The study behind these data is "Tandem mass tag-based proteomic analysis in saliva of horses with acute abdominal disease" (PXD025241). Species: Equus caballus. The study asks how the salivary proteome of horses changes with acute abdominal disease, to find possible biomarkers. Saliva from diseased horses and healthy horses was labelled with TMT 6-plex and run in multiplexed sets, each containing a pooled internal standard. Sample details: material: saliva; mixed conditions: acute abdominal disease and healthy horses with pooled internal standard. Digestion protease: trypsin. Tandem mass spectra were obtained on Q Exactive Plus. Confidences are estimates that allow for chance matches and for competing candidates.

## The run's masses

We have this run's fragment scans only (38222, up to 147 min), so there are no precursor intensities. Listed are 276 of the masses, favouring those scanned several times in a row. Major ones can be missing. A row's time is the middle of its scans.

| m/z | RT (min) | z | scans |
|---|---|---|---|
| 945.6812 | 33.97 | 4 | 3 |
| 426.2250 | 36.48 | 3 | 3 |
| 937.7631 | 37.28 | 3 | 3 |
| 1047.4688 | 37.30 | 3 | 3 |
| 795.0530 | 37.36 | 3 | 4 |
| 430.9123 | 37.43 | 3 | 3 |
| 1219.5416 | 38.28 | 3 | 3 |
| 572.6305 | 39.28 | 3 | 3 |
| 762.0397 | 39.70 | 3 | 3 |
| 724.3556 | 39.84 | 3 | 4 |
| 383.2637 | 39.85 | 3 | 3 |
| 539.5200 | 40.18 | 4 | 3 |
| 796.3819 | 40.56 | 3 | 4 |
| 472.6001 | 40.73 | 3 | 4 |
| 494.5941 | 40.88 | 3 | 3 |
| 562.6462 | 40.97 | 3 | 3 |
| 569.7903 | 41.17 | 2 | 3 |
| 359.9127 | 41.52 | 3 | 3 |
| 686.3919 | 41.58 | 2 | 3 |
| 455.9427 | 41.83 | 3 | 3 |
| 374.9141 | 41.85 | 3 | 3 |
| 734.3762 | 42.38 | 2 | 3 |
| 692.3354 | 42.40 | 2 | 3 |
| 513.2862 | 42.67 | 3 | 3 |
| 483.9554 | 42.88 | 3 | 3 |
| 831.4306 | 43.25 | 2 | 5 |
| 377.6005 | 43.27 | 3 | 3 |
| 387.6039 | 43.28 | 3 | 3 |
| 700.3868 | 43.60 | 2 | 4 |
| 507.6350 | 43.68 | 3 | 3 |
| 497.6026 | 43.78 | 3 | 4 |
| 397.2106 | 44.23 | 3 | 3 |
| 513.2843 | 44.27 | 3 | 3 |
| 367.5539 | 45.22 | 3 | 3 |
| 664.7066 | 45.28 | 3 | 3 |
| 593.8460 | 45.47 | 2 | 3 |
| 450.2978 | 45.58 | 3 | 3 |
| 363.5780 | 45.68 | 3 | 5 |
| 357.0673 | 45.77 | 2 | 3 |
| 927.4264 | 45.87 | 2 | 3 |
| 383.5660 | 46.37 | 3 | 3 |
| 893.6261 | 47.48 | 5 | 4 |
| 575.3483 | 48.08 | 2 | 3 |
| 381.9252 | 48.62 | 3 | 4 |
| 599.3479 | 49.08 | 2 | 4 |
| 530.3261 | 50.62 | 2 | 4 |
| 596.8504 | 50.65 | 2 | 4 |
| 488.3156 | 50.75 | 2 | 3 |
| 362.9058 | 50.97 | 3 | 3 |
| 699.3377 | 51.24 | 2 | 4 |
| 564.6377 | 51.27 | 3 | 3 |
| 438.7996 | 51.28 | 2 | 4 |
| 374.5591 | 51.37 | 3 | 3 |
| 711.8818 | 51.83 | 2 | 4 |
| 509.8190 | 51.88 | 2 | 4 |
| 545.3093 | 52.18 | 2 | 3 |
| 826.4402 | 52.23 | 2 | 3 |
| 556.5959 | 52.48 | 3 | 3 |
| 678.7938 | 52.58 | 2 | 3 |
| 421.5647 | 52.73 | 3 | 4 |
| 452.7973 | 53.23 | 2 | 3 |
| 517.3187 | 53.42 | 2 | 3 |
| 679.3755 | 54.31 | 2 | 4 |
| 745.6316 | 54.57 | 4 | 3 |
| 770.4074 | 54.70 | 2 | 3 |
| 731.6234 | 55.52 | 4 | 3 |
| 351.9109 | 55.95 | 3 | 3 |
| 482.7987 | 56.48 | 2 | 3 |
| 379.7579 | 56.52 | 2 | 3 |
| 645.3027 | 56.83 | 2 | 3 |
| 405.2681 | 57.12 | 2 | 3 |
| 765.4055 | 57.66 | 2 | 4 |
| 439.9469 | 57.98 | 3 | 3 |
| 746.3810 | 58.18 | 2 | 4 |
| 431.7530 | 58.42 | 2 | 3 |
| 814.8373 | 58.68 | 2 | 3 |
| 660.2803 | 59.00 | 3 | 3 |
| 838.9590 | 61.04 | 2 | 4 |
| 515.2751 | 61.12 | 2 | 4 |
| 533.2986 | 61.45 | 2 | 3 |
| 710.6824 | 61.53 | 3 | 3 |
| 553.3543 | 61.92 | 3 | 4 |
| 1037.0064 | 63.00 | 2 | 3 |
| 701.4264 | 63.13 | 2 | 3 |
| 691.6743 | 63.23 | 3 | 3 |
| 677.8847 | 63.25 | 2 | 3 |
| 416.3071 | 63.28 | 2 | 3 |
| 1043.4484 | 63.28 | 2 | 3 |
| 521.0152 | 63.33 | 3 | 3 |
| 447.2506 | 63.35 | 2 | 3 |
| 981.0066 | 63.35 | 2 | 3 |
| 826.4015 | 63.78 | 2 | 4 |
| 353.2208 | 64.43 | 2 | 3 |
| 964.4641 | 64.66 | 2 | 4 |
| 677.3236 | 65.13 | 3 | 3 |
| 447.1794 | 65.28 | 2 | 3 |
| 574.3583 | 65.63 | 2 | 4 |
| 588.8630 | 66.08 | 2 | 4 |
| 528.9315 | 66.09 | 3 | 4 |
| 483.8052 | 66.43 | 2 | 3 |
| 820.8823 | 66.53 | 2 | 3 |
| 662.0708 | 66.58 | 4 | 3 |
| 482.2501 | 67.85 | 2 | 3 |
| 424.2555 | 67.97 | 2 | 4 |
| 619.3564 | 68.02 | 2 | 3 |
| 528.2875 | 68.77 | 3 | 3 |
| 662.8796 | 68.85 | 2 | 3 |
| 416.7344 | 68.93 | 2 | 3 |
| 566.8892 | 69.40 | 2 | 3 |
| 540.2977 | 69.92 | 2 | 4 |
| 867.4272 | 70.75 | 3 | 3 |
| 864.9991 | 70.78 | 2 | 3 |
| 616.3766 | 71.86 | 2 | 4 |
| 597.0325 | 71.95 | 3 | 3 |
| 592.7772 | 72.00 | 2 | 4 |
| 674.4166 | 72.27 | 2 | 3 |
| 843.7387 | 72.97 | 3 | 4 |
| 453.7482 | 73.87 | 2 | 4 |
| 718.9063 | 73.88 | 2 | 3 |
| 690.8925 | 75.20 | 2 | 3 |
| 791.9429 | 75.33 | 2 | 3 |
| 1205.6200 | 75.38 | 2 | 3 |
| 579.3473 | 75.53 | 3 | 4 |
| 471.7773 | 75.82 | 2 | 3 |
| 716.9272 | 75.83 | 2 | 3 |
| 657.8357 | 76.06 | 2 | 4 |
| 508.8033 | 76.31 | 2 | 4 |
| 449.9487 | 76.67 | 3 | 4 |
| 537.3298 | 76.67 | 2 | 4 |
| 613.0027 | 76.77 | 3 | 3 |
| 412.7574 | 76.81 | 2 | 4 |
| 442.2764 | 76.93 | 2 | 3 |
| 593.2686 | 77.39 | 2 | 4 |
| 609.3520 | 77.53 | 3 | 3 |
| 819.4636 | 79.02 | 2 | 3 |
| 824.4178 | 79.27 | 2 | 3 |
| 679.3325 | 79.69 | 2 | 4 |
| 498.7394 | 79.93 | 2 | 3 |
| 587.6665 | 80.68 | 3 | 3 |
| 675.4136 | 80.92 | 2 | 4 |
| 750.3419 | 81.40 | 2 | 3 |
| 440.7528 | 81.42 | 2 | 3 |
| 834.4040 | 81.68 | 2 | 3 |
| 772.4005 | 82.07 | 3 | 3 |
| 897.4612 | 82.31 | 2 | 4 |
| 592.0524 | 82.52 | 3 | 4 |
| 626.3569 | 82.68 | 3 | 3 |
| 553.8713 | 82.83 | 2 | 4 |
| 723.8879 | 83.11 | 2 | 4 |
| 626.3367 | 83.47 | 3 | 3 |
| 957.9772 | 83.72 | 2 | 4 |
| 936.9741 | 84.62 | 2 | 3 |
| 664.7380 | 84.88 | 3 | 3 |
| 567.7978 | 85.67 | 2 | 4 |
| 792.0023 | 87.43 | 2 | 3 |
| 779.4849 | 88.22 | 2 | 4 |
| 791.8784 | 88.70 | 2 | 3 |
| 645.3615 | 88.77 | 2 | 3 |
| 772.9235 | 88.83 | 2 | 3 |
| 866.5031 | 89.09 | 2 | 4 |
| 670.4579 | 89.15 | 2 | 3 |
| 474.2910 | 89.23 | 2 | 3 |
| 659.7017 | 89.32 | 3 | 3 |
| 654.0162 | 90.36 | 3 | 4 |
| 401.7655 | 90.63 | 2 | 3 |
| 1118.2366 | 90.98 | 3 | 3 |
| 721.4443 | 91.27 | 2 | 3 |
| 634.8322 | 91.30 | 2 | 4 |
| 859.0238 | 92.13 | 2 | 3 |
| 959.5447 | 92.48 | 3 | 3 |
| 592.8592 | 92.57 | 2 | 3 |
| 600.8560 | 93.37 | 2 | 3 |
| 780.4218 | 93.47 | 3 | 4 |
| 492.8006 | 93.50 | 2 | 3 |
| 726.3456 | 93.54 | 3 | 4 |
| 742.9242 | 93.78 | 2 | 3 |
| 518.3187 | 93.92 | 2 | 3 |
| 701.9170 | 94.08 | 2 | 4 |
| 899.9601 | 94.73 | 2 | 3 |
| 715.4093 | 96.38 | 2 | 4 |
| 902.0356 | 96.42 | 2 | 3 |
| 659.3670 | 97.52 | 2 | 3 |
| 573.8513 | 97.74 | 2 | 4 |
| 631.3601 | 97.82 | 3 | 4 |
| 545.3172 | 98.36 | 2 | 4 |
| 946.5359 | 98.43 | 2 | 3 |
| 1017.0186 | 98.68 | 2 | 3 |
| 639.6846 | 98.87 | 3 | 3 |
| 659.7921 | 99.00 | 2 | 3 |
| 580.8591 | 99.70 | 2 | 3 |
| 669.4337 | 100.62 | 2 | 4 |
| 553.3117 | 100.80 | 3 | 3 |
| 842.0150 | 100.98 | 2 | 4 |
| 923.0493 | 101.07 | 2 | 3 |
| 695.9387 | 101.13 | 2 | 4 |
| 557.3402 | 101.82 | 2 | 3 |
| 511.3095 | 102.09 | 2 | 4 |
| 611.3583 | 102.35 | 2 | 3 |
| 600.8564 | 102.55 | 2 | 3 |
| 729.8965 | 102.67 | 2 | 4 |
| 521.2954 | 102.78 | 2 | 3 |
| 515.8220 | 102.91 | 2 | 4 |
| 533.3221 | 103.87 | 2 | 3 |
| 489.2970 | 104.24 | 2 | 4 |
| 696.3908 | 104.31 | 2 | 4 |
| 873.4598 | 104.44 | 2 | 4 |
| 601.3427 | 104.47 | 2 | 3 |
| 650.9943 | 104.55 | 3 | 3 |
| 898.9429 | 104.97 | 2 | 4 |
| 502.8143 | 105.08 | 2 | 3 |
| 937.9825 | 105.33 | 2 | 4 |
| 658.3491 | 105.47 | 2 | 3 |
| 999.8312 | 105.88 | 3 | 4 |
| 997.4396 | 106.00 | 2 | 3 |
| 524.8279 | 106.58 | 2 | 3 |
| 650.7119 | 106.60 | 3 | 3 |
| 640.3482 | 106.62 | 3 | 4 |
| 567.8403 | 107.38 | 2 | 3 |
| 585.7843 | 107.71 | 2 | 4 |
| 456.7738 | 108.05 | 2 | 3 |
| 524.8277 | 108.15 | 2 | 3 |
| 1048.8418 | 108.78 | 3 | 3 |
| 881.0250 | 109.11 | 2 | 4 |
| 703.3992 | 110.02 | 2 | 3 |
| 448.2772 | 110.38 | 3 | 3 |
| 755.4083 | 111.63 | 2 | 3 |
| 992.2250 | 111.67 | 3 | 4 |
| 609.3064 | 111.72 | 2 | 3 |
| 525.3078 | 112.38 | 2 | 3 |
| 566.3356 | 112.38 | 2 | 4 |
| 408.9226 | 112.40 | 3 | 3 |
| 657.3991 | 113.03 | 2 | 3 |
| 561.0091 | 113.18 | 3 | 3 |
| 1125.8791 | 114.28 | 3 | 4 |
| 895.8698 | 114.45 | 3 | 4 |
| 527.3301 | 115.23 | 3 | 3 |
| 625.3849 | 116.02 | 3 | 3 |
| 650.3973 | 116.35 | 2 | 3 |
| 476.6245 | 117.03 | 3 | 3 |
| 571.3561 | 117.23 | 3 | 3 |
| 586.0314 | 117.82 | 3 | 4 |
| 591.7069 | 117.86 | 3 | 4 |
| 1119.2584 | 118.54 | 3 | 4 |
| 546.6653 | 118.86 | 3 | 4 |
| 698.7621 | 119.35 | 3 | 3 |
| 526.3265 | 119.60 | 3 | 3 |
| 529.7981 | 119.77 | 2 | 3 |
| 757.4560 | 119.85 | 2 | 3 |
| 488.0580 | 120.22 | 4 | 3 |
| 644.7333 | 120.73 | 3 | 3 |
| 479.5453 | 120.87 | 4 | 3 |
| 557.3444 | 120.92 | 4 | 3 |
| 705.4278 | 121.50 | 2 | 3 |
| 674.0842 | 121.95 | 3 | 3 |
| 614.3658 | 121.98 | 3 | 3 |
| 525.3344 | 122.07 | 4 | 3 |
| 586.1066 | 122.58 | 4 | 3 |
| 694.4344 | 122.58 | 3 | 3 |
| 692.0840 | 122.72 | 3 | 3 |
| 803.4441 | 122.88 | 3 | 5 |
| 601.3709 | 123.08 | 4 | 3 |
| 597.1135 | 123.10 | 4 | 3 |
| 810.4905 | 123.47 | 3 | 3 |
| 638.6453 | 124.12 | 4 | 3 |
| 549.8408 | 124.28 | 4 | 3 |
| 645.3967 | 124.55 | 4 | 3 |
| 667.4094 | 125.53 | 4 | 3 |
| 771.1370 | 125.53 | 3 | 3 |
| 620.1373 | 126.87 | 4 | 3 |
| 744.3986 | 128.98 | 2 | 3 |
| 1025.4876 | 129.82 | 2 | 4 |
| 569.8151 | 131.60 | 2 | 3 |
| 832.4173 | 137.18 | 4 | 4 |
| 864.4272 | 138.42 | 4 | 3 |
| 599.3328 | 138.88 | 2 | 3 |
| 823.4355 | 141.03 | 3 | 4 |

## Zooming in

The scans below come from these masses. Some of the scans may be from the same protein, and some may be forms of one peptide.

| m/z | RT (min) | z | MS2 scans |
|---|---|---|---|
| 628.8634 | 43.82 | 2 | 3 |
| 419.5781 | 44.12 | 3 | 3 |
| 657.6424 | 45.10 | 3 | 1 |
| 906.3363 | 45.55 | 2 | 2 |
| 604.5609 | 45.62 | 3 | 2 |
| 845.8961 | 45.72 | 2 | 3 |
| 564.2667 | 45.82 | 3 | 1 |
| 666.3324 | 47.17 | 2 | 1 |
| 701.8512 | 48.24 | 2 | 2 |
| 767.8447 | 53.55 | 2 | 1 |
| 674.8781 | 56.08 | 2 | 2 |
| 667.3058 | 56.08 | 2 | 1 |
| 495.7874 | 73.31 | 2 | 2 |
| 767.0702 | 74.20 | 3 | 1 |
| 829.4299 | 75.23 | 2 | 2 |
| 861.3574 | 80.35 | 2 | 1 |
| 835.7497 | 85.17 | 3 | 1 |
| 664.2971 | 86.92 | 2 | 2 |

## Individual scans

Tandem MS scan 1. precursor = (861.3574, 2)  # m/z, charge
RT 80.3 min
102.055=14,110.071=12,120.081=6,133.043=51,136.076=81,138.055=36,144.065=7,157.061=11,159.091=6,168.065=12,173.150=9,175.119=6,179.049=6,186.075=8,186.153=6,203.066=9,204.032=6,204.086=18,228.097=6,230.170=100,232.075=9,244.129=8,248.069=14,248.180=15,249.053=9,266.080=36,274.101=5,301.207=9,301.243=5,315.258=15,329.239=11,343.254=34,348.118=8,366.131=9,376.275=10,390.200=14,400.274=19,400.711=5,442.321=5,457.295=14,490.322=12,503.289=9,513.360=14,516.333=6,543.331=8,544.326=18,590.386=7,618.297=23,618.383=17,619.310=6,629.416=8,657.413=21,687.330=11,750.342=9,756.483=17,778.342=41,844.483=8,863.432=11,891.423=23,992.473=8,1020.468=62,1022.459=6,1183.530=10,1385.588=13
What each peak is: 266.080 y2, 390.200 b1, 503.289 b2, 778.342 b4, 891.423 b5, 1020.468 b6, 1183.530 b7, 1385.588 b9, 248.069 y2-H2O, 750.342 a4, 863.432 a5, 992.473 a6, 274.101 int SDA, 348.118 int YSD-H2O, 366.131 int YSD, 102.055 E immonium, 133.043 C(cam) immonium, 136.076 Y immonium, 230.170 tag ion
Hits: {"(+229.16)-C(+57.02)IDC(+57.02)LEYSDAC(+57.02)S": 0.99}
Source protein: Double-headed protease inhibitor, submandibular gland (A0A3Q2H485)

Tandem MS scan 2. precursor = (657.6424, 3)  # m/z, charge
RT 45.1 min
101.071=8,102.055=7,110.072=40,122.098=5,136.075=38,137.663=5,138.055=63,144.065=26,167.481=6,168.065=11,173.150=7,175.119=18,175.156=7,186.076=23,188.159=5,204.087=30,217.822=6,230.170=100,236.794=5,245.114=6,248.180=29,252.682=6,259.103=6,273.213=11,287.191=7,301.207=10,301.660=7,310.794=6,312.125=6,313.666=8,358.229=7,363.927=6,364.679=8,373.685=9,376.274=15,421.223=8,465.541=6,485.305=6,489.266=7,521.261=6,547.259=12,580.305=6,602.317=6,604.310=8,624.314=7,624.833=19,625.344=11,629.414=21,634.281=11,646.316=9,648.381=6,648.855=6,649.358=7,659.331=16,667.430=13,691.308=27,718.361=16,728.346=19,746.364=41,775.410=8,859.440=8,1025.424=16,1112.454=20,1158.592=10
What each peak is: 175.119 y1, 547.259 y7, 634.281 y8, 691.308 y9, 1025.424 y13, 1112.454 y14, 287.191 b1, 602.317 b6, 659.331 b7, 746.364 b8, 859.440 b9, 728.346 b8-H2O, 259.103 int GSGG, 136.075 Y immonium, 230.170 tag ion
Hits: {"(+229.16)-GGSGGGGSISGGGYGSGGGSGGR": 0.90}
Source protein: Keratin, type II cytoskeletal 2 epidermal (KRT2, P35908, Homo sapiens) (or a close relative), a common contaminant

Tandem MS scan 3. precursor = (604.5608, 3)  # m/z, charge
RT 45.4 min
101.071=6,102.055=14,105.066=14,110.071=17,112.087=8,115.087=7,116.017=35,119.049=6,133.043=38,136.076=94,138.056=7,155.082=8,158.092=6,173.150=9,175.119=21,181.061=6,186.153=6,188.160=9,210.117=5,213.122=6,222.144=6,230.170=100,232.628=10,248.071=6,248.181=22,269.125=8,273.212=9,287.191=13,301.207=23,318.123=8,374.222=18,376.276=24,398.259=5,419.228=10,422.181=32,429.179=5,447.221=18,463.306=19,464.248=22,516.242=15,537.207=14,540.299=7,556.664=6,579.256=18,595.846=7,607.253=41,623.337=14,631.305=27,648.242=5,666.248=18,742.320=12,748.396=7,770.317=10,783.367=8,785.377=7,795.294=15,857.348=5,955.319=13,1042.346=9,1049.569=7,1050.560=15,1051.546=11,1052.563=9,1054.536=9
What each peak is: 175.119 y1, 422.181 y3, 537.207 y4, 666.248 y5, 795.294 y6, 955.319 y7, 1042.346 y8, 287.191 b1, 447.221 b2, 607.253 b3, 770.317 b4, 857.348 b5, 158.092 y1-NH3, 318.123 y2-NH3, 648.242 y5-H2O, 419.228 a2, 579.256 a3, 742.320 a4, 102.055 E immonium, 112.087 R-NH3 immonium, 133.043 C(cam) immonium, 136.076 Y immonium, 230.170 tag ion
Hits: {"(+229.16)-GC(+57.02)C(+57.02)YSC(+57.02)EEDSC(+57.02)R": 0.99}
Source protein: Mucin 5AC, oligomeric mucus/gel-forming (A0A9L0SP35)

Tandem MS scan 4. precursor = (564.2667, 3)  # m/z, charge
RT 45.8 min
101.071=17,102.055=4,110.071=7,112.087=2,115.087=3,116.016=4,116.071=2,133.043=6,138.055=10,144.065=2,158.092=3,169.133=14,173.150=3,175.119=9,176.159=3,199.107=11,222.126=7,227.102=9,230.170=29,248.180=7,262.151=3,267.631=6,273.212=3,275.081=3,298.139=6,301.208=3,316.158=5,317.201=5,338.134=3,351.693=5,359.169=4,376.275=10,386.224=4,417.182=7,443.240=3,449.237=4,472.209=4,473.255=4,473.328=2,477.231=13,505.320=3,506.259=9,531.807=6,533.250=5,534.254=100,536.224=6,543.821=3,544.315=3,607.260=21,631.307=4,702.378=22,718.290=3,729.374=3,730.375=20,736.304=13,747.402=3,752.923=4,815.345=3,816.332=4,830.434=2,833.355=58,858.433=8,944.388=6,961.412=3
What each peak is: 175.119 y1, 262.151 y2, 536.224 y4, 607.260 y5, 736.304 y6, 833.355 y7, 417.182 y7^2, 961.412 y8, 317.201 b1, 477.231 b2, 534.254 b3, 631.307 b4, 730.375 b5, 858.433 b6, 158.092 y1-NH3, 359.169 y3-NH3, 718.290 y6-H2O, 815.345 y7-H2O, 816.332 y7-NH3, 944.388 y8-NH3, 472.209 y8-H2O^2, 449.237 a2, 506.259 a3, 702.378 a5, 830.434 a6, 199.107 int PE-CO, 227.102 int PE, 275.081 int C(+57.02)N, 298.139 int PEA, 101.071 Q immonium, 102.055 E immonium, 112.087 R-NH3 immonium, 133.043 C(cam) immonium, 230.170 tag ion
Hits: {"(+229.16)-SC(+57.02)GPVQPEAC(+57.02)NSR": 0.99}
Source protein: Mucin 5AC, oligomeric mucus/gel-forming (A0A9L0SP35)

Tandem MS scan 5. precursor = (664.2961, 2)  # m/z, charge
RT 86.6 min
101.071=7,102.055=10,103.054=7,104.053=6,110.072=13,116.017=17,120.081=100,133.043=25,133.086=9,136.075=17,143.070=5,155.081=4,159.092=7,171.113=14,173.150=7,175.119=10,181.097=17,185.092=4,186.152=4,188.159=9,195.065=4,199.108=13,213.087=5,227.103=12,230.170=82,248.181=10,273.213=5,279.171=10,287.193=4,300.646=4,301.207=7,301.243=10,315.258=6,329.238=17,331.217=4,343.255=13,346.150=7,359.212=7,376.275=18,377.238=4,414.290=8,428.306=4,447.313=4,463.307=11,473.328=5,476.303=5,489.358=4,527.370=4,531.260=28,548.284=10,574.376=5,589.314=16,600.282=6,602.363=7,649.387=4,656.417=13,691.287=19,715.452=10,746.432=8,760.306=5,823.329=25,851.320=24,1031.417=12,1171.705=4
What each peak is: 279.171 y2, 359.212 b1, 531.260 b3, 691.287 b4, 851.320 b5, 1031.417 b7-H2O, 331.217 a1, 823.329 a5, 102.055 E immonium, 120.081 F immonium, 133.043 C(cam) immonium, 230.170 tag ion
Hits: {"(+229.16)-EGDC(+57.02)C(+57.02)PTFL": 0.98}
Source protein: Mucin 5AC, oligomeric mucus/gel-forming (A0A9L0SP35)

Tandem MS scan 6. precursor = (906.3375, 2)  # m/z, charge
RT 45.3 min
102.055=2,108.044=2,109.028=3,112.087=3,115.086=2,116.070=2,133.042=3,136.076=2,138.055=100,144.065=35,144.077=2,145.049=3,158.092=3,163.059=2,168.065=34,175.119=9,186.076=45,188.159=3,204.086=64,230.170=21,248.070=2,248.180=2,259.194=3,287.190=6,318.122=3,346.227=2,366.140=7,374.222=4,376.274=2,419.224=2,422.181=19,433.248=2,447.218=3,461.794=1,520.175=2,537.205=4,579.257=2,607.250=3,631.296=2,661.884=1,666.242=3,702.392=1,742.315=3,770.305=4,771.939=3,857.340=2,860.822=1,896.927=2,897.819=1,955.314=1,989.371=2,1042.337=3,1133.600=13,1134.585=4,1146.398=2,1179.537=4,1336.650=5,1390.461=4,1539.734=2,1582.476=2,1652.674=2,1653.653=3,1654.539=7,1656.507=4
Same neutral mass as scan 3, at another charge and at about the same time. Shared peaks include scan 3's b4, b5, y1, y3, y4, y5, y7 and y8.
What each peak is: 175.119 y1, 422.181 y3, 537.205 y4, 666.242 y5, 955.314 y7, 1042.337 y8, 287.190 b1, 447.218 b2, 607.250 b3, 770.305 b4, 857.340 b5, 1146.398 b7, 1390.461 b9, 158.092 y1-NH3, 318.122 y2-NH3, 520.175 y4-NH3, 259.194 a1, 419.224 a2, 579.257 a3, 742.315 a4, 897.819 parent-NH3^2, 102.055 E immonium, 112.087 R-NH3 immonium, 133.042 C(cam) immonium, 136.076 Y immonium, 230.170 tag ion
Hits: {"(+229.16)-GC(+57.02)C(+57.02)YSC(+57.02)EEDSC(+57.02)R": 0.99}
Source protein: Mucin 5AC, oligomeric mucus/gel-forming (A0A9L0SP35)

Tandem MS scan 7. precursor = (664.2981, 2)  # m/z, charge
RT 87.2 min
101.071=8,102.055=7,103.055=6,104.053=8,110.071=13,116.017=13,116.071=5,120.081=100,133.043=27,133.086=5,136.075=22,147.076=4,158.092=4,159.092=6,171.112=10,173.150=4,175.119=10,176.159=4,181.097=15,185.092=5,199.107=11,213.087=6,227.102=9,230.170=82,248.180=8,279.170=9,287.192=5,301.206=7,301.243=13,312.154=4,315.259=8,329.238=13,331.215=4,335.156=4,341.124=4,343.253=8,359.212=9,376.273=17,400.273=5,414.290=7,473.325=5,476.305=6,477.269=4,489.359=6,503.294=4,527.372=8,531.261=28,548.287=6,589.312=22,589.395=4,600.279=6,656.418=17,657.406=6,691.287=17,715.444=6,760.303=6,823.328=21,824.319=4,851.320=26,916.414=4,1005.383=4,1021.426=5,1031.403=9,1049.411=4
Same precursor as scan 5. Shared peaks include that scan's b1, b3, b4, b5 and y2.
What each peak is: 279.170 y2, 477.269 y4, 359.212 b1, 531.261 b3, 691.287 b4, 851.320 b5, 1049.411 b7, 1031.403 b7-H2O, 331.215 a1, 823.328 a5, 1021.426 a7, 102.055 E immonium, 120.081 F immonium, 133.043 C(cam) immonium, 230.170 tag ion
Hits: {"(+229.16)-EGDC(+57.02)C(+57.02)PTFL": 0.95}
Source protein: Mucin 5AC, oligomeric mucus/gel-forming (A0A9L0SP35)

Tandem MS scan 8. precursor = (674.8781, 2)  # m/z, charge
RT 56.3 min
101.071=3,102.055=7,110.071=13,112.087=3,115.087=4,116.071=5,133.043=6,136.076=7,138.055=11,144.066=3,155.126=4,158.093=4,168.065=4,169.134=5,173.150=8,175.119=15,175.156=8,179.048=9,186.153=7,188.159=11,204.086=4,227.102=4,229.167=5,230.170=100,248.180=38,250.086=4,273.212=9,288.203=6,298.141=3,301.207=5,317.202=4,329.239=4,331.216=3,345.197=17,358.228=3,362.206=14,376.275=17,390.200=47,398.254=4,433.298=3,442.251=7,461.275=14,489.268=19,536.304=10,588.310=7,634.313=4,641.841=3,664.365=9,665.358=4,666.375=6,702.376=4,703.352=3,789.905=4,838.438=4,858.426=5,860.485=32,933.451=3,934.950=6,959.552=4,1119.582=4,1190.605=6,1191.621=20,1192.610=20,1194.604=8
What each peak is: 376.275 y1, 536.304 y2, 664.365 y3, 860.485 y5, 959.552 y6, 390.200 b1, 489.268 b2, 362.206 a1, 461.275 a2, 101.071 Q immonium, 133.043 C(cam) immonium, 230.170 tag ion
Hits: {"(+229.16)-C(+57.02)VPVQC(+57.02)K(+229.16)": 0.95}
Source protein: Mucin 5AC, oligomeric mucus/gel-forming (A0A9L0SP35)

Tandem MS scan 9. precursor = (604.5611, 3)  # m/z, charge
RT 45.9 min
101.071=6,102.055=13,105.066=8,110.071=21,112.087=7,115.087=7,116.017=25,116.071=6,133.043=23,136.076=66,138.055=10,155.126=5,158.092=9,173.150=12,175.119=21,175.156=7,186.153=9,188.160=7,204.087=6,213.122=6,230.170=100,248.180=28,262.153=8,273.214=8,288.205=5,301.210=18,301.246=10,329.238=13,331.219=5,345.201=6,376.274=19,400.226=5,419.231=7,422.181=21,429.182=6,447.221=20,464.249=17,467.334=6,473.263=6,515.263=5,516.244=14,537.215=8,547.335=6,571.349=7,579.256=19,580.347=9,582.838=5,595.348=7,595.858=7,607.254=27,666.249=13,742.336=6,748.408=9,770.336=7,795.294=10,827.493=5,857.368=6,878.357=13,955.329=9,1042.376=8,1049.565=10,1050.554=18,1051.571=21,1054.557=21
The same precursor as scan 3. Shared peaks include scan 3's b2, b3, y1, y3, y4, y5, y6 and y7.
What each peak is: 175.119 y1, 422.181 y3, 537.215 y4, 666.249 y5, 795.294 y6, 955.329 y7, 1042.376 y8, 447.221 b2, 607.254 b3, 158.092 y1-NH3, 419.231 a2, 579.256 a3, 102.055 E immonium, 112.087 R-NH3 immonium, 133.043 C(cam) immonium, 136.076 Y immonium, 230.170 tag ion
Hits: {"(+229.16)-GC(+57.02)C(+57.02)YSC(+57.02)EEDSC(+57.02)R": 0.99}
Source protein: Mucin 5AC, oligomeric mucus/gel-forming (A0A9L0SP35)

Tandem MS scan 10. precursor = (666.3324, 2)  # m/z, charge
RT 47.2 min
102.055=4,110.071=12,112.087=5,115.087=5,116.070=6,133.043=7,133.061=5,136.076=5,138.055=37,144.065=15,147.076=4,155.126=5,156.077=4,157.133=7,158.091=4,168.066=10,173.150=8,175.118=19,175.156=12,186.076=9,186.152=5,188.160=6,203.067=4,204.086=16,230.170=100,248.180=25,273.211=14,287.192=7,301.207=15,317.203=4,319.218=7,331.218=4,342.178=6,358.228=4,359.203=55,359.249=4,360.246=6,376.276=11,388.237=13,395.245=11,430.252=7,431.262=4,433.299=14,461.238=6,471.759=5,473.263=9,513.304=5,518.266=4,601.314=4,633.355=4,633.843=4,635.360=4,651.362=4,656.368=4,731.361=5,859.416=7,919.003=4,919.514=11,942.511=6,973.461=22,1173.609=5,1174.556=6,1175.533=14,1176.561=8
What each peak is: 175.118 y1, 731.361 y6, 859.416 y7, 358.228 b1, 473.263 b2, 601.314 b3, 158.091 y1-NH3, 102.055 E immonium, 112.087 R-NH3 immonium, 133.043 C(cam) immonium, 230.170 tag ion
Hits: {"(+229.16)-QDQPLEC(+57.02)GR": 0.35, "something unlisted": 0.65}
Source protein: Mucin 5AC, oligomeric mucus/gel-forming (A0A9L0SP35), if the peptide is right

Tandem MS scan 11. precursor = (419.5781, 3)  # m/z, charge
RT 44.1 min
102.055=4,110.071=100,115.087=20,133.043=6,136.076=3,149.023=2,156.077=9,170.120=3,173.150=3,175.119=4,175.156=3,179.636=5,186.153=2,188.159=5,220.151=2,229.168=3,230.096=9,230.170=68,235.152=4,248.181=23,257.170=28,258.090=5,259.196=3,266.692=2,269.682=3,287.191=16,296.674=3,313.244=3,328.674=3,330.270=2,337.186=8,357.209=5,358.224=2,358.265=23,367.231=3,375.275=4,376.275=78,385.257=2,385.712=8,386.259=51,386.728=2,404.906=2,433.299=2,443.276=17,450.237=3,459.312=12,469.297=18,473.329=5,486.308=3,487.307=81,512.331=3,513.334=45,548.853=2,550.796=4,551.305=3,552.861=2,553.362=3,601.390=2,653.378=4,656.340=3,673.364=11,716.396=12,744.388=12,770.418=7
What each peak is: 376.275 y1, 513.334 y2, 257.170 y2^2, 673.364 y3, 337.186 y3^2, 770.418 y4, 385.712 y4^2, 287.191 b1, 386.259 b2, 487.307 b3, 744.388 b5, 656.340 y3-NH3, 328.674 y3-NH3^2, 469.297 b3-H2O, 259.196 a1, 358.265 a2, 459.312 a3, 716.396 a5, 230.096 int PC(+57.02)-CO, 258.090 int PC(+57.02), 110.071 H immonium, 133.043 C(cam) immonium, 230.170 tag ion
Hits: {"(+229.16)-GVTPC(+57.02)HK(+229.16)": 0.99}
Source protein: Mucin 5AC, oligomeric mucus/gel-forming (A0A9L0SP35)

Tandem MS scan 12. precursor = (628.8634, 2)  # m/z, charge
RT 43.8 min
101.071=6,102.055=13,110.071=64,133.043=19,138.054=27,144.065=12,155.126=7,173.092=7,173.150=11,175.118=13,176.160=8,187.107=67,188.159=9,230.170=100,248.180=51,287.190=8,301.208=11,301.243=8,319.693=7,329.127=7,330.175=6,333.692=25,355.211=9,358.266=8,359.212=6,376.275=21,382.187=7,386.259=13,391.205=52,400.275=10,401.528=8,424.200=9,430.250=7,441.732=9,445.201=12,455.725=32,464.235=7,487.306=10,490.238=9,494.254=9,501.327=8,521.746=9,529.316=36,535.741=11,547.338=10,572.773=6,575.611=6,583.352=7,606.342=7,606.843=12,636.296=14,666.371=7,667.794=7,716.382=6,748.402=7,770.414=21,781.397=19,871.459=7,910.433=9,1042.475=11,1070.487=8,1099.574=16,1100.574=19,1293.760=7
What each peak is: none
Hits: unknown

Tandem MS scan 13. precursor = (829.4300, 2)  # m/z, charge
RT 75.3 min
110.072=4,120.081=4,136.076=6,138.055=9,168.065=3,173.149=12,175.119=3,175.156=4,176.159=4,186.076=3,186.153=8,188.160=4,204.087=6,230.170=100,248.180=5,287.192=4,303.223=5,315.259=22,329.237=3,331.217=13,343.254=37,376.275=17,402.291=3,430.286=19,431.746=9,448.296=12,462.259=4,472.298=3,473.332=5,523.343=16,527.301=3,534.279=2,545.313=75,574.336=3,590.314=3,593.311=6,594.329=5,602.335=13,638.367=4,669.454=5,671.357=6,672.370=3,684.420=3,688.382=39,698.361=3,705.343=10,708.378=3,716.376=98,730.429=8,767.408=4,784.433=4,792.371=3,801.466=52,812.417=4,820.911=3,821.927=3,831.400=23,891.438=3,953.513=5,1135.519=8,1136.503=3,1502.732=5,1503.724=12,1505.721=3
What each peak is: 376.275 y1, 523.343 y2, 638.367 y3, 767.408 y4, 953.513 y6, 331.217 b1, 462.259 b2, 590.314 b3, 705.343 b4, 792.371 b5, 891.438 b6, 1135.519 b8, 303.223 a1, 820.911 parent-NH3^2, 120.081 F immonium, 230.170 tag ion
Hits: {"(+229.16)-TMQDSVEDFK(+229.16)": 0.90}

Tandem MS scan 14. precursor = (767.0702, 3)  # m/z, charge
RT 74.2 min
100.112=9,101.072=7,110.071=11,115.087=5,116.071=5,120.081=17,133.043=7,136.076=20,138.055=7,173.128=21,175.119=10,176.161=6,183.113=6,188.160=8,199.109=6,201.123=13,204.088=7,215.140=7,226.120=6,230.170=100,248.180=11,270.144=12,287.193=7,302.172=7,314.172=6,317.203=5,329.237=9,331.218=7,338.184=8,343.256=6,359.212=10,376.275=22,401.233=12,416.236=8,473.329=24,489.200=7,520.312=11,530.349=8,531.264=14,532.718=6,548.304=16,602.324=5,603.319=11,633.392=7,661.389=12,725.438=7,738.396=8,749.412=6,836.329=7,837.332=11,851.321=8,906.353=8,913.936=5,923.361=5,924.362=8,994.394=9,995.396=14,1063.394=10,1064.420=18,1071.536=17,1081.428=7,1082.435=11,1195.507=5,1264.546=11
Relative to scan 7, this peptide measures about 971.61 Da heavier. Shared peaks include scan 7's b1, b3 and b5.
What each peak is: 376.275 y1, 473.329 y2, 359.212 b1, 416.236 b2, 531.264 b3, 851.321 b5, 913.936 b11^2, 331.218 a1, 120.081 F immonium, 133.043 C(cam) immonium, 230.170 tag ion
Hits: {"(+229.16)-EGDC(+57.02)C(+57.02)PTFLC(+57.02)K(+229.16)PK(+229.16)": 0.99}
Source protein: Mucin 5AC, oligomeric mucus/gel-forming (A0A9L0SP35)

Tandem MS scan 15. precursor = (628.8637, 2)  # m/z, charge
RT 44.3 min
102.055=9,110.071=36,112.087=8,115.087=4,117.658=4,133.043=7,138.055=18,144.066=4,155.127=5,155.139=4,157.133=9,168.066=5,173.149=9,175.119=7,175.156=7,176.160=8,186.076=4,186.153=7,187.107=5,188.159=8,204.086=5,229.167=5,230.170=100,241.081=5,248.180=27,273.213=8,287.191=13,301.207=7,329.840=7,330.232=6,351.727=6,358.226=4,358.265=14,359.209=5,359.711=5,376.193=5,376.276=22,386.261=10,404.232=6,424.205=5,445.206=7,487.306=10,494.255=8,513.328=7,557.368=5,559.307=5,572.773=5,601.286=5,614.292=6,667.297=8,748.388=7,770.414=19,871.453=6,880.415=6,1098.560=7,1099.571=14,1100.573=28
The same neutral mass as scan 11, at another charge and at about the same time. Shared peaks include that scan's b1, b2, b3, y1, y2 and y4.
What each peak is: 376.276 y1, 513.328 y2, 770.414 y4, 871.453 y5, 287.191 b1, 386.261 b2, 487.306 b3, 358.265 a2, 110.071 H immonium, 133.043 C(cam) immonium, 230.170 tag ion
Hits: {"(+229.16)-GVTPC(+57.02)HK(+229.16)": 0.95}
Source protein: Mucin 5AC, oligomeric mucus/gel-forming (A0A9L0SP35)

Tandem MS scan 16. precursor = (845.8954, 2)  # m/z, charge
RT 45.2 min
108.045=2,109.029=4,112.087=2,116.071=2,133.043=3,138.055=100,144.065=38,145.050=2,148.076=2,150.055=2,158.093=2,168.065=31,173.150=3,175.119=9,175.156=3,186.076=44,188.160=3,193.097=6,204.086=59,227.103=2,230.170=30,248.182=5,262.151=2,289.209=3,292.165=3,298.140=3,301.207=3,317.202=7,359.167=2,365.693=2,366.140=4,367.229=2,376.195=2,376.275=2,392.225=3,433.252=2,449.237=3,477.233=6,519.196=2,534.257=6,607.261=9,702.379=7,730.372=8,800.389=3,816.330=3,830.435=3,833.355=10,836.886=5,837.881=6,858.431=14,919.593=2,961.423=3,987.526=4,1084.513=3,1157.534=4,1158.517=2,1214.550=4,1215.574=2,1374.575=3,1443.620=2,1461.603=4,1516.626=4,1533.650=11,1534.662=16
Same neutral mass as scan 4, in a different charge state. Shared peaks include that scan's b3, b5, b6, y1, y2, y5, y7 and y8.
What each peak is: 175.119 y1, 262.151 y2, 376.195 y3, 607.261 y5, 833.355 y7, 961.423 y8, 1157.534 y10, 1214.550 y11, 1374.575 y12, 317.202 b1, 477.233 b2, 534.257 b3, 730.372 b5, 858.431 b6, 1084.513 b8, 158.093 y1-NH3, 359.167 y3-NH3, 519.196 y4-NH3, 816.330 y7-NH3, 289.209 a1, 449.237 a2, 702.379 a5, 830.435 a6, 836.886 parent-H2O^2, 298.140 int PEA, 112.087 R-NH3 immonium, 133.043 C(cam) immonium, 230.170 tag ion
Hits: {"(+229.16)-SC(+57.02)GPVQPEAC(+57.02)NSR": 0.99}
Source protein: Mucin 5AC, oligomeric mucus/gel-forming (A0A9L0SP35)

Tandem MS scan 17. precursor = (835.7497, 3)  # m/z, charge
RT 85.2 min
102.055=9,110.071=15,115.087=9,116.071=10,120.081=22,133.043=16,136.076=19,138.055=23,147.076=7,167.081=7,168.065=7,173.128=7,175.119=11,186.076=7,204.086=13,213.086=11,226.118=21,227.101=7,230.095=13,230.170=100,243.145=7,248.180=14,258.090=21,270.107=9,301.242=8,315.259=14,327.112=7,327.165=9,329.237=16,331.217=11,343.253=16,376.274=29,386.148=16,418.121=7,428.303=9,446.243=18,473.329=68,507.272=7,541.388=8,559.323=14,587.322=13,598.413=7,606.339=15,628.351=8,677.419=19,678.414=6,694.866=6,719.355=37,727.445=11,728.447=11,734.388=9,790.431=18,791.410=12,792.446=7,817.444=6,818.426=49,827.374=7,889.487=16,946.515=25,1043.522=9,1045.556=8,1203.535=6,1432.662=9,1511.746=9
What each peak is: 376.274 y1, 473.329 y2, 677.419 y4, 792.446 y5, 889.487 y6, 946.515 y7, 331.217 b1, 446.243 b2, 559.323 b3, 719.355 b4, 818.426 b5, 1043.522 b7, 790.431 a5, 270.107 int GPD, 386.148 int PQC(+57.02), 418.121 int C(+57.02)PC(+57.02), 120.081 F immonium, 133.043 C(cam) immonium, 230.170 tag ion
Hits: {"(+229.16)-TDIC(+57.02)VPQC(+57.02)PC(+57.02)VGPDGFPK(+229.16)": 0.99}
Source protein: Mucin 5AC, oligomeric mucus/gel-forming (A0A9L0SP35)

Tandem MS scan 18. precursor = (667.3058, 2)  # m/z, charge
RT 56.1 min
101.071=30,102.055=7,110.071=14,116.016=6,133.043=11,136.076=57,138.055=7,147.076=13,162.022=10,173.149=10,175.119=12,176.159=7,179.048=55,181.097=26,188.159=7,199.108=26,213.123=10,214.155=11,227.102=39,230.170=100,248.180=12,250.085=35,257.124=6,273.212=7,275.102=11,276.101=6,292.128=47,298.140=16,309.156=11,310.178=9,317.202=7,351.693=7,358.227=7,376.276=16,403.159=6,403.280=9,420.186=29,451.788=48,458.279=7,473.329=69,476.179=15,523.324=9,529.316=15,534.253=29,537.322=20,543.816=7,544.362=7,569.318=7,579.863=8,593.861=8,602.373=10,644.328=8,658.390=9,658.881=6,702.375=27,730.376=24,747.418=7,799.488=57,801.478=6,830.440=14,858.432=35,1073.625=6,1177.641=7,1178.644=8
Compared with scan 16, the neutral mass is about 357.18 Da lighter. The peaks in common include that scan's b1, b3, b5 and b6. Moved by the same mass: scan 16's y5 to 250.085 (y2 here), y7 to 476.179 (y4 here).
What each peak is: 179.048 y1, 250.085 y2, 476.179 y4, 317.202 b1, 534.253 b3, 730.376 b5, 858.432 b6, 702.375 a5, 830.440 a6, 101.071 Q immonium, 102.055 E immonium, 133.043 C(cam) immonium, 230.170 tag ion
Hits: {"(+229.16)-SC(+57.02)GPVQPEAC(+57.02)": 0.99}
Source protein: Mucin 5AC, oligomeric mucus/gel-forming (A0A9L0SP35)

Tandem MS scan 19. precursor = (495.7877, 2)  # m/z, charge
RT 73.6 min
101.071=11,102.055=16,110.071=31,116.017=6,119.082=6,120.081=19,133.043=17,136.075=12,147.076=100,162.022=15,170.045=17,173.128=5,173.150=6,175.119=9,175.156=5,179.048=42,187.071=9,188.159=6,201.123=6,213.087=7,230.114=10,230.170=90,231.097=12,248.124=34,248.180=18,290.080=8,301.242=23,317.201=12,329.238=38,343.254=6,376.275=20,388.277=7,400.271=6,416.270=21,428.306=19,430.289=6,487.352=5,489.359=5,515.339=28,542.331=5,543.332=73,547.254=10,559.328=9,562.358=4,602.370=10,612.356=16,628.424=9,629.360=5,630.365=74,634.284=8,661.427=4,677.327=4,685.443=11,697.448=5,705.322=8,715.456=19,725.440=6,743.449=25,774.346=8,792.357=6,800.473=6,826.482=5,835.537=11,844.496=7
What each peak is: 147.076 y1, 329.238 b1, 428.306 b2, 515.339 b3, 602.370 b4, 715.456 b5, 844.496 b6, 697.448 b5-H2O, 826.482 b6-H2O, 301.242 a1, 101.071 Q immonium, 102.055 E immonium, 230.170 tag ion
Hits: {"(+229.16)-VVSSIEQ": 0.95}
Source protein: Tyrosine 3-monooxygenase/tryptophan 5-monooxygenase activation protein zeta (YWHAZ, A0A9L0SRR1)

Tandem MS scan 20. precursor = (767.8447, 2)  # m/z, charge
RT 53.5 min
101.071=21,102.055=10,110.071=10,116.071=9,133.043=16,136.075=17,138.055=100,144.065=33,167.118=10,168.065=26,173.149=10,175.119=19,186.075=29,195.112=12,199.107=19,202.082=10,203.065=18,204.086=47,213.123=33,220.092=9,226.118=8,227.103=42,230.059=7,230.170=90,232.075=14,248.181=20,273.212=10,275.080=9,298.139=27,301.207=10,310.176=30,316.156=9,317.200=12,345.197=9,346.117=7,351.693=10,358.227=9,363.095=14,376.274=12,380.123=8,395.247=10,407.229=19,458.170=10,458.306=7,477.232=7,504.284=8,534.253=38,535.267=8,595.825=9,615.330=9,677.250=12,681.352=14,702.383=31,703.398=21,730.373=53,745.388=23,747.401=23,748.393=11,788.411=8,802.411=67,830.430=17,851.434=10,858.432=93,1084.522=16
Relative to scan 16, the neutral mass is about 156.10 Da lighter. Recurring here: that scan's b1, b2, b3, b5, b6 and b8. Shifted by that mass: that scan's y3 to 220.092 (y2 here), y7 to 677.250 (y6 here).
What each peak is: 220.092 y2, 380.123 y3, 677.250 y6, 317.200 b1, 477.232 b2, 534.253 b3, 730.373 b5, 858.432 b6, 1084.522 b8, 202.082 y2-H2O, 203.065 y2-NH3, 363.095 y3-NH3, 702.383 a5, 298.139 int PEA, 346.117 int AC(+57.02)N, 458.170 int PEAC(+57.02), 101.071 Q immonium, 102.055 E immonium, 133.043 C(cam) immonium, 230.170 tag ion
Hits: {"(+229.16)-SC(+57.02)GPVQPEAC(+57.02)NS": 0.99}
Source protein: Mucin 5AC, oligomeric mucus/gel-forming (A0A9L0SP35)

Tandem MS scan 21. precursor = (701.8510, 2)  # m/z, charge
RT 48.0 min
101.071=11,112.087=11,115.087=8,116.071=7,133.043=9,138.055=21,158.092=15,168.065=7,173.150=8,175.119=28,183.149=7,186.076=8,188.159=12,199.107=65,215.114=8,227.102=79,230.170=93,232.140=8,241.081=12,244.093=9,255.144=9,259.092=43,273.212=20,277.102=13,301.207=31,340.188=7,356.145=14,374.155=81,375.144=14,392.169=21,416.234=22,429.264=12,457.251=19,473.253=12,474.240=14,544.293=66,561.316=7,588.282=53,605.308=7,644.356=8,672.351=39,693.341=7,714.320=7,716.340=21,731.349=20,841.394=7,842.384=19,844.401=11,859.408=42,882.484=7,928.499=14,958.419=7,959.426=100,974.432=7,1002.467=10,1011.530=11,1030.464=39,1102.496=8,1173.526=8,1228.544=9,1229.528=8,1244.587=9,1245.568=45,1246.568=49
What each peak is: 175.119 y1, 232.140 y2, 392.169 y3, 731.349 y6, 859.408 y7, 974.432 y8, 1102.496 y9, 301.207 b1, 429.264 b2, 544.293 b3, 672.351 b4, 882.484 b6, 1011.530 b7, 158.092 y1-NH3, 215.114 y2-NH3, 375.144 y3-NH3, 714.320 y6-NH3, 841.394 y7-H2O, 842.384 y7-NH3, 273.212 a1, 644.356 a4, 693.341 parent-NH3^2, 340.188 int PLE, 101.071 Q immonium, 112.087 R-NH3 immonium, 133.043 C(cam) immonium, 230.170 tag ion
Hits: {"(+229.16)-AQDQPLEC(+57.02)GR": 0.99}
Source protein: Mucin 5AC, oligomeric mucus/gel-forming (A0A9L0SP35)

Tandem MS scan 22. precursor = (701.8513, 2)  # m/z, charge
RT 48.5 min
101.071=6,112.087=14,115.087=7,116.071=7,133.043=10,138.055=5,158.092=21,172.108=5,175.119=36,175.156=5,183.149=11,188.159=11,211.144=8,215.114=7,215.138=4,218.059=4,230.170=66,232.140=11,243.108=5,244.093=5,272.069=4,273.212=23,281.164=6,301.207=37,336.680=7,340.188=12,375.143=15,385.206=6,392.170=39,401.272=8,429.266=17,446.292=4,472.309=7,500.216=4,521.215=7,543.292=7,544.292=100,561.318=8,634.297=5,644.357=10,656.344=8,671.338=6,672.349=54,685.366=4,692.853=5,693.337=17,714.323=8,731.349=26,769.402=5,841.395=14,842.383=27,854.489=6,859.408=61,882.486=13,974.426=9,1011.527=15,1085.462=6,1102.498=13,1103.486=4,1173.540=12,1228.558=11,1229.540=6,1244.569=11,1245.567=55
The same precursor as scan 21. Shared peaks include that scan's b7, y1, y2, y3, y6, y7, y8 and y9.
What each peak is: 175.119 y1, 232.140 y2, 392.170 y3, 521.215 y4, 634.297 y5, 731.349 y6, 859.408 y7, 974.426 y8, 1102.498 y9, 301.207 b1, 429.266 b2, 544.292 b3, 672.349 b4, 769.402 b5, 882.486 b6, 1011.527 b7, 158.092 y1-NH3, 215.114 y2-NH3, 375.143 y3-NH3, 714.323 y6-NH3, 841.395 y7-H2O, 842.383 y7-NH3, 1085.462 y9-NH3, 273.212 a1, 401.272 a2, 644.357 a4, 854.489 a6, 693.337 parent-NH3^2, 183.149 int PL-CO, 211.144 int PL, 218.059 int C(+57.02)G, 244.093 int QD, 340.188 int PLE, 500.216 int PLEC(+57.02), 101.071 Q immonium, 112.087 R-NH3 immonium, 133.043 C(cam) immonium, 230.170 tag ion
Hits: {"(+229.16)-AQDQPLEC(+57.02)GR": 0.99}
Source protein: Mucin 5AC, oligomeric mucus/gel-forming (A0A9L0SP35)

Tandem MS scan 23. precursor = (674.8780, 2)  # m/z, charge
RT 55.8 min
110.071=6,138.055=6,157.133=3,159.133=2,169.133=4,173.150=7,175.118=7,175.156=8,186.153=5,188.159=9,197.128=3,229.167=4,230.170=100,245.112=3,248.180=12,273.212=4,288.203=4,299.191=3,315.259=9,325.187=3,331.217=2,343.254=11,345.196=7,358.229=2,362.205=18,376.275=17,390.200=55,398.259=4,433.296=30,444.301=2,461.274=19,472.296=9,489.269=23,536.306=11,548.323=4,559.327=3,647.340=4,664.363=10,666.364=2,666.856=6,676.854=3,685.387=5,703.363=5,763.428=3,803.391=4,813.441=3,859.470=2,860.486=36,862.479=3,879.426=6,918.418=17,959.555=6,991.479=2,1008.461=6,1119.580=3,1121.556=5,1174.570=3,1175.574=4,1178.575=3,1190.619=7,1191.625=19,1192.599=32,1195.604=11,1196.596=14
The same precursor as scan 8. Shared peaks include that scan's b1, b2, y1, y2, y3, y5 and y6.
What each peak is: 376.275 y1, 536.306 y2, 664.363 y3, 763.428 y4, 860.486 y5, 959.555 y6, 390.200 b1, 489.269 b2, 685.387 b4, 813.441 b5, 647.340 y3-NH3, 362.205 a1, 461.274 a2, 666.364 parent-NH3^2, 325.187 int PVQ, 230.170 tag ion
Hits: {"(+229.16)-C(+57.02)VPVQC(+57.02)K(+229.16)": 0.99}
Source protein: Mucin 5AC, oligomeric mucus/gel-forming (A0A9L0SP35)

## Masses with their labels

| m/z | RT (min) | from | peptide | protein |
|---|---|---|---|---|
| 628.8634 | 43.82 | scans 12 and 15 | (+229.16)-GVTPC(+57.02)HK(+229.16) | Mucin 5AC, oligomeric mucus/gel-forming (A0A9L0SP35) |
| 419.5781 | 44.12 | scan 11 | (+229.16)-GVTPC(+57.02)HK(+229.16) | Mucin 5AC, oligomeric mucus/gel-forming (A0A9L0SP35) |
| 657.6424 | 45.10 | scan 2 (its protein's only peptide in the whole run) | (+229.16)-GGSGGGGSISGGGYGSGGGSGGR | KRT2 of Homo sapiens (or a close relative), a contaminant (rests on one peptide) |
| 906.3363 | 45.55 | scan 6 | (+229.16)-GC(+57.02)C(+57.02)YSC(+57.02)EEDSC(+57.02)R | Mucin 5AC, oligomeric mucus/gel-forming (A0A9L0SP35) |
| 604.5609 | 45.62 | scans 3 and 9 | (+229.16)-GC(+57.02)C(+57.02)YSC(+57.02)EEDSC(+57.02)R | Mucin 5AC, oligomeric mucus/gel-forming (A0A9L0SP35) |
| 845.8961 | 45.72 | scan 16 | (+229.16)-SC(+57.02)GPVQPEAC(+57.02)NSR | Mucin 5AC, oligomeric mucus/gel-forming (A0A9L0SP35) |
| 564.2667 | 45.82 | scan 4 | (+229.16)-SC(+57.02)GPVQPEAC(+57.02)NSR | Mucin 5AC, oligomeric mucus/gel-forming (A0A9L0SP35) |
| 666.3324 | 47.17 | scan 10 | (+229.16)-QDQPLEC(+57.02)GR (only a guess) | Mucin 5AC, oligomeric mucus/gel-forming (A0A9L0SP35), if the peptide is right |
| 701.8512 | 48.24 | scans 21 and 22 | (+229.16)-AQDQPLEC(+57.02)GR | Mucin 5AC, oligomeric mucus/gel-forming (A0A9L0SP35) |
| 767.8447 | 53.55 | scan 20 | (+229.16)-SC(+57.02)GPVQPEAC(+57.02)NS | Mucin 5AC, oligomeric mucus/gel-forming (A0A9L0SP35) |
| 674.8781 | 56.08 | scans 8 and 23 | (+229.16)-C(+57.02)VPVQC(+57.02)K(+229.16) | Mucin 5AC, oligomeric mucus/gel-forming (A0A9L0SP35) |
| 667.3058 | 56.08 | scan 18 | (+229.16)-SC(+57.02)GPVQPEAC(+57.02) | Mucin 5AC, oligomeric mucus/gel-forming (A0A9L0SP35) |
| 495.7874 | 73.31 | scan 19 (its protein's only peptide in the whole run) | (+229.16)-VVSSIEQ | YWHAZ (rests on one peptide) |
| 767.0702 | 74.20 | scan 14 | (+229.16)-EGDC(+57.02)C(+57.02)PTFLC(+57.02)K(+229.16)PK(+229.16) | Mucin 5AC, oligomeric mucus/gel-forming (A0A9L0SP35) |
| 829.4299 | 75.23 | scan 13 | (+229.16)-TMQDSVEDFK(+229.16) | - |
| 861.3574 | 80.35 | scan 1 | (+229.16)-C(+57.02)IDC(+57.02)LEYSDAC(+57.02)S | Double-headed protease inhibitor, submandibular gland (A0A3Q2H485) |
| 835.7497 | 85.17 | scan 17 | (+229.16)-TDIC(+57.02)VPQC(+57.02)PC(+57.02)VGPDGFPK(+229.16) | Mucin 5AC, oligomeric mucus/gel-forming (A0A9L0SP35) |
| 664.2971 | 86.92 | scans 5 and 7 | (+229.16)-EGDC(+57.02)C(+57.02)PTFL | Mucin 5AC, oligomeric mucus/gel-forming (A0A9L0SP35) |

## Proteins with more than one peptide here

- Scans 3, 4, 5, 6, 7, 8, 9, 11, 14, 15, 16, 17, 18, 20, 21, 22 and 23: 10 peptides of Mucin 5AC, oligomeric mucus/gel-forming (A0A9L0SP35). These scans cover residues 1125-1137, 1163-1180, 1204-1220, 1267-1279, 1296-1302 and 1405-1416 of its 1516 residues. Scan 10 may belong here too.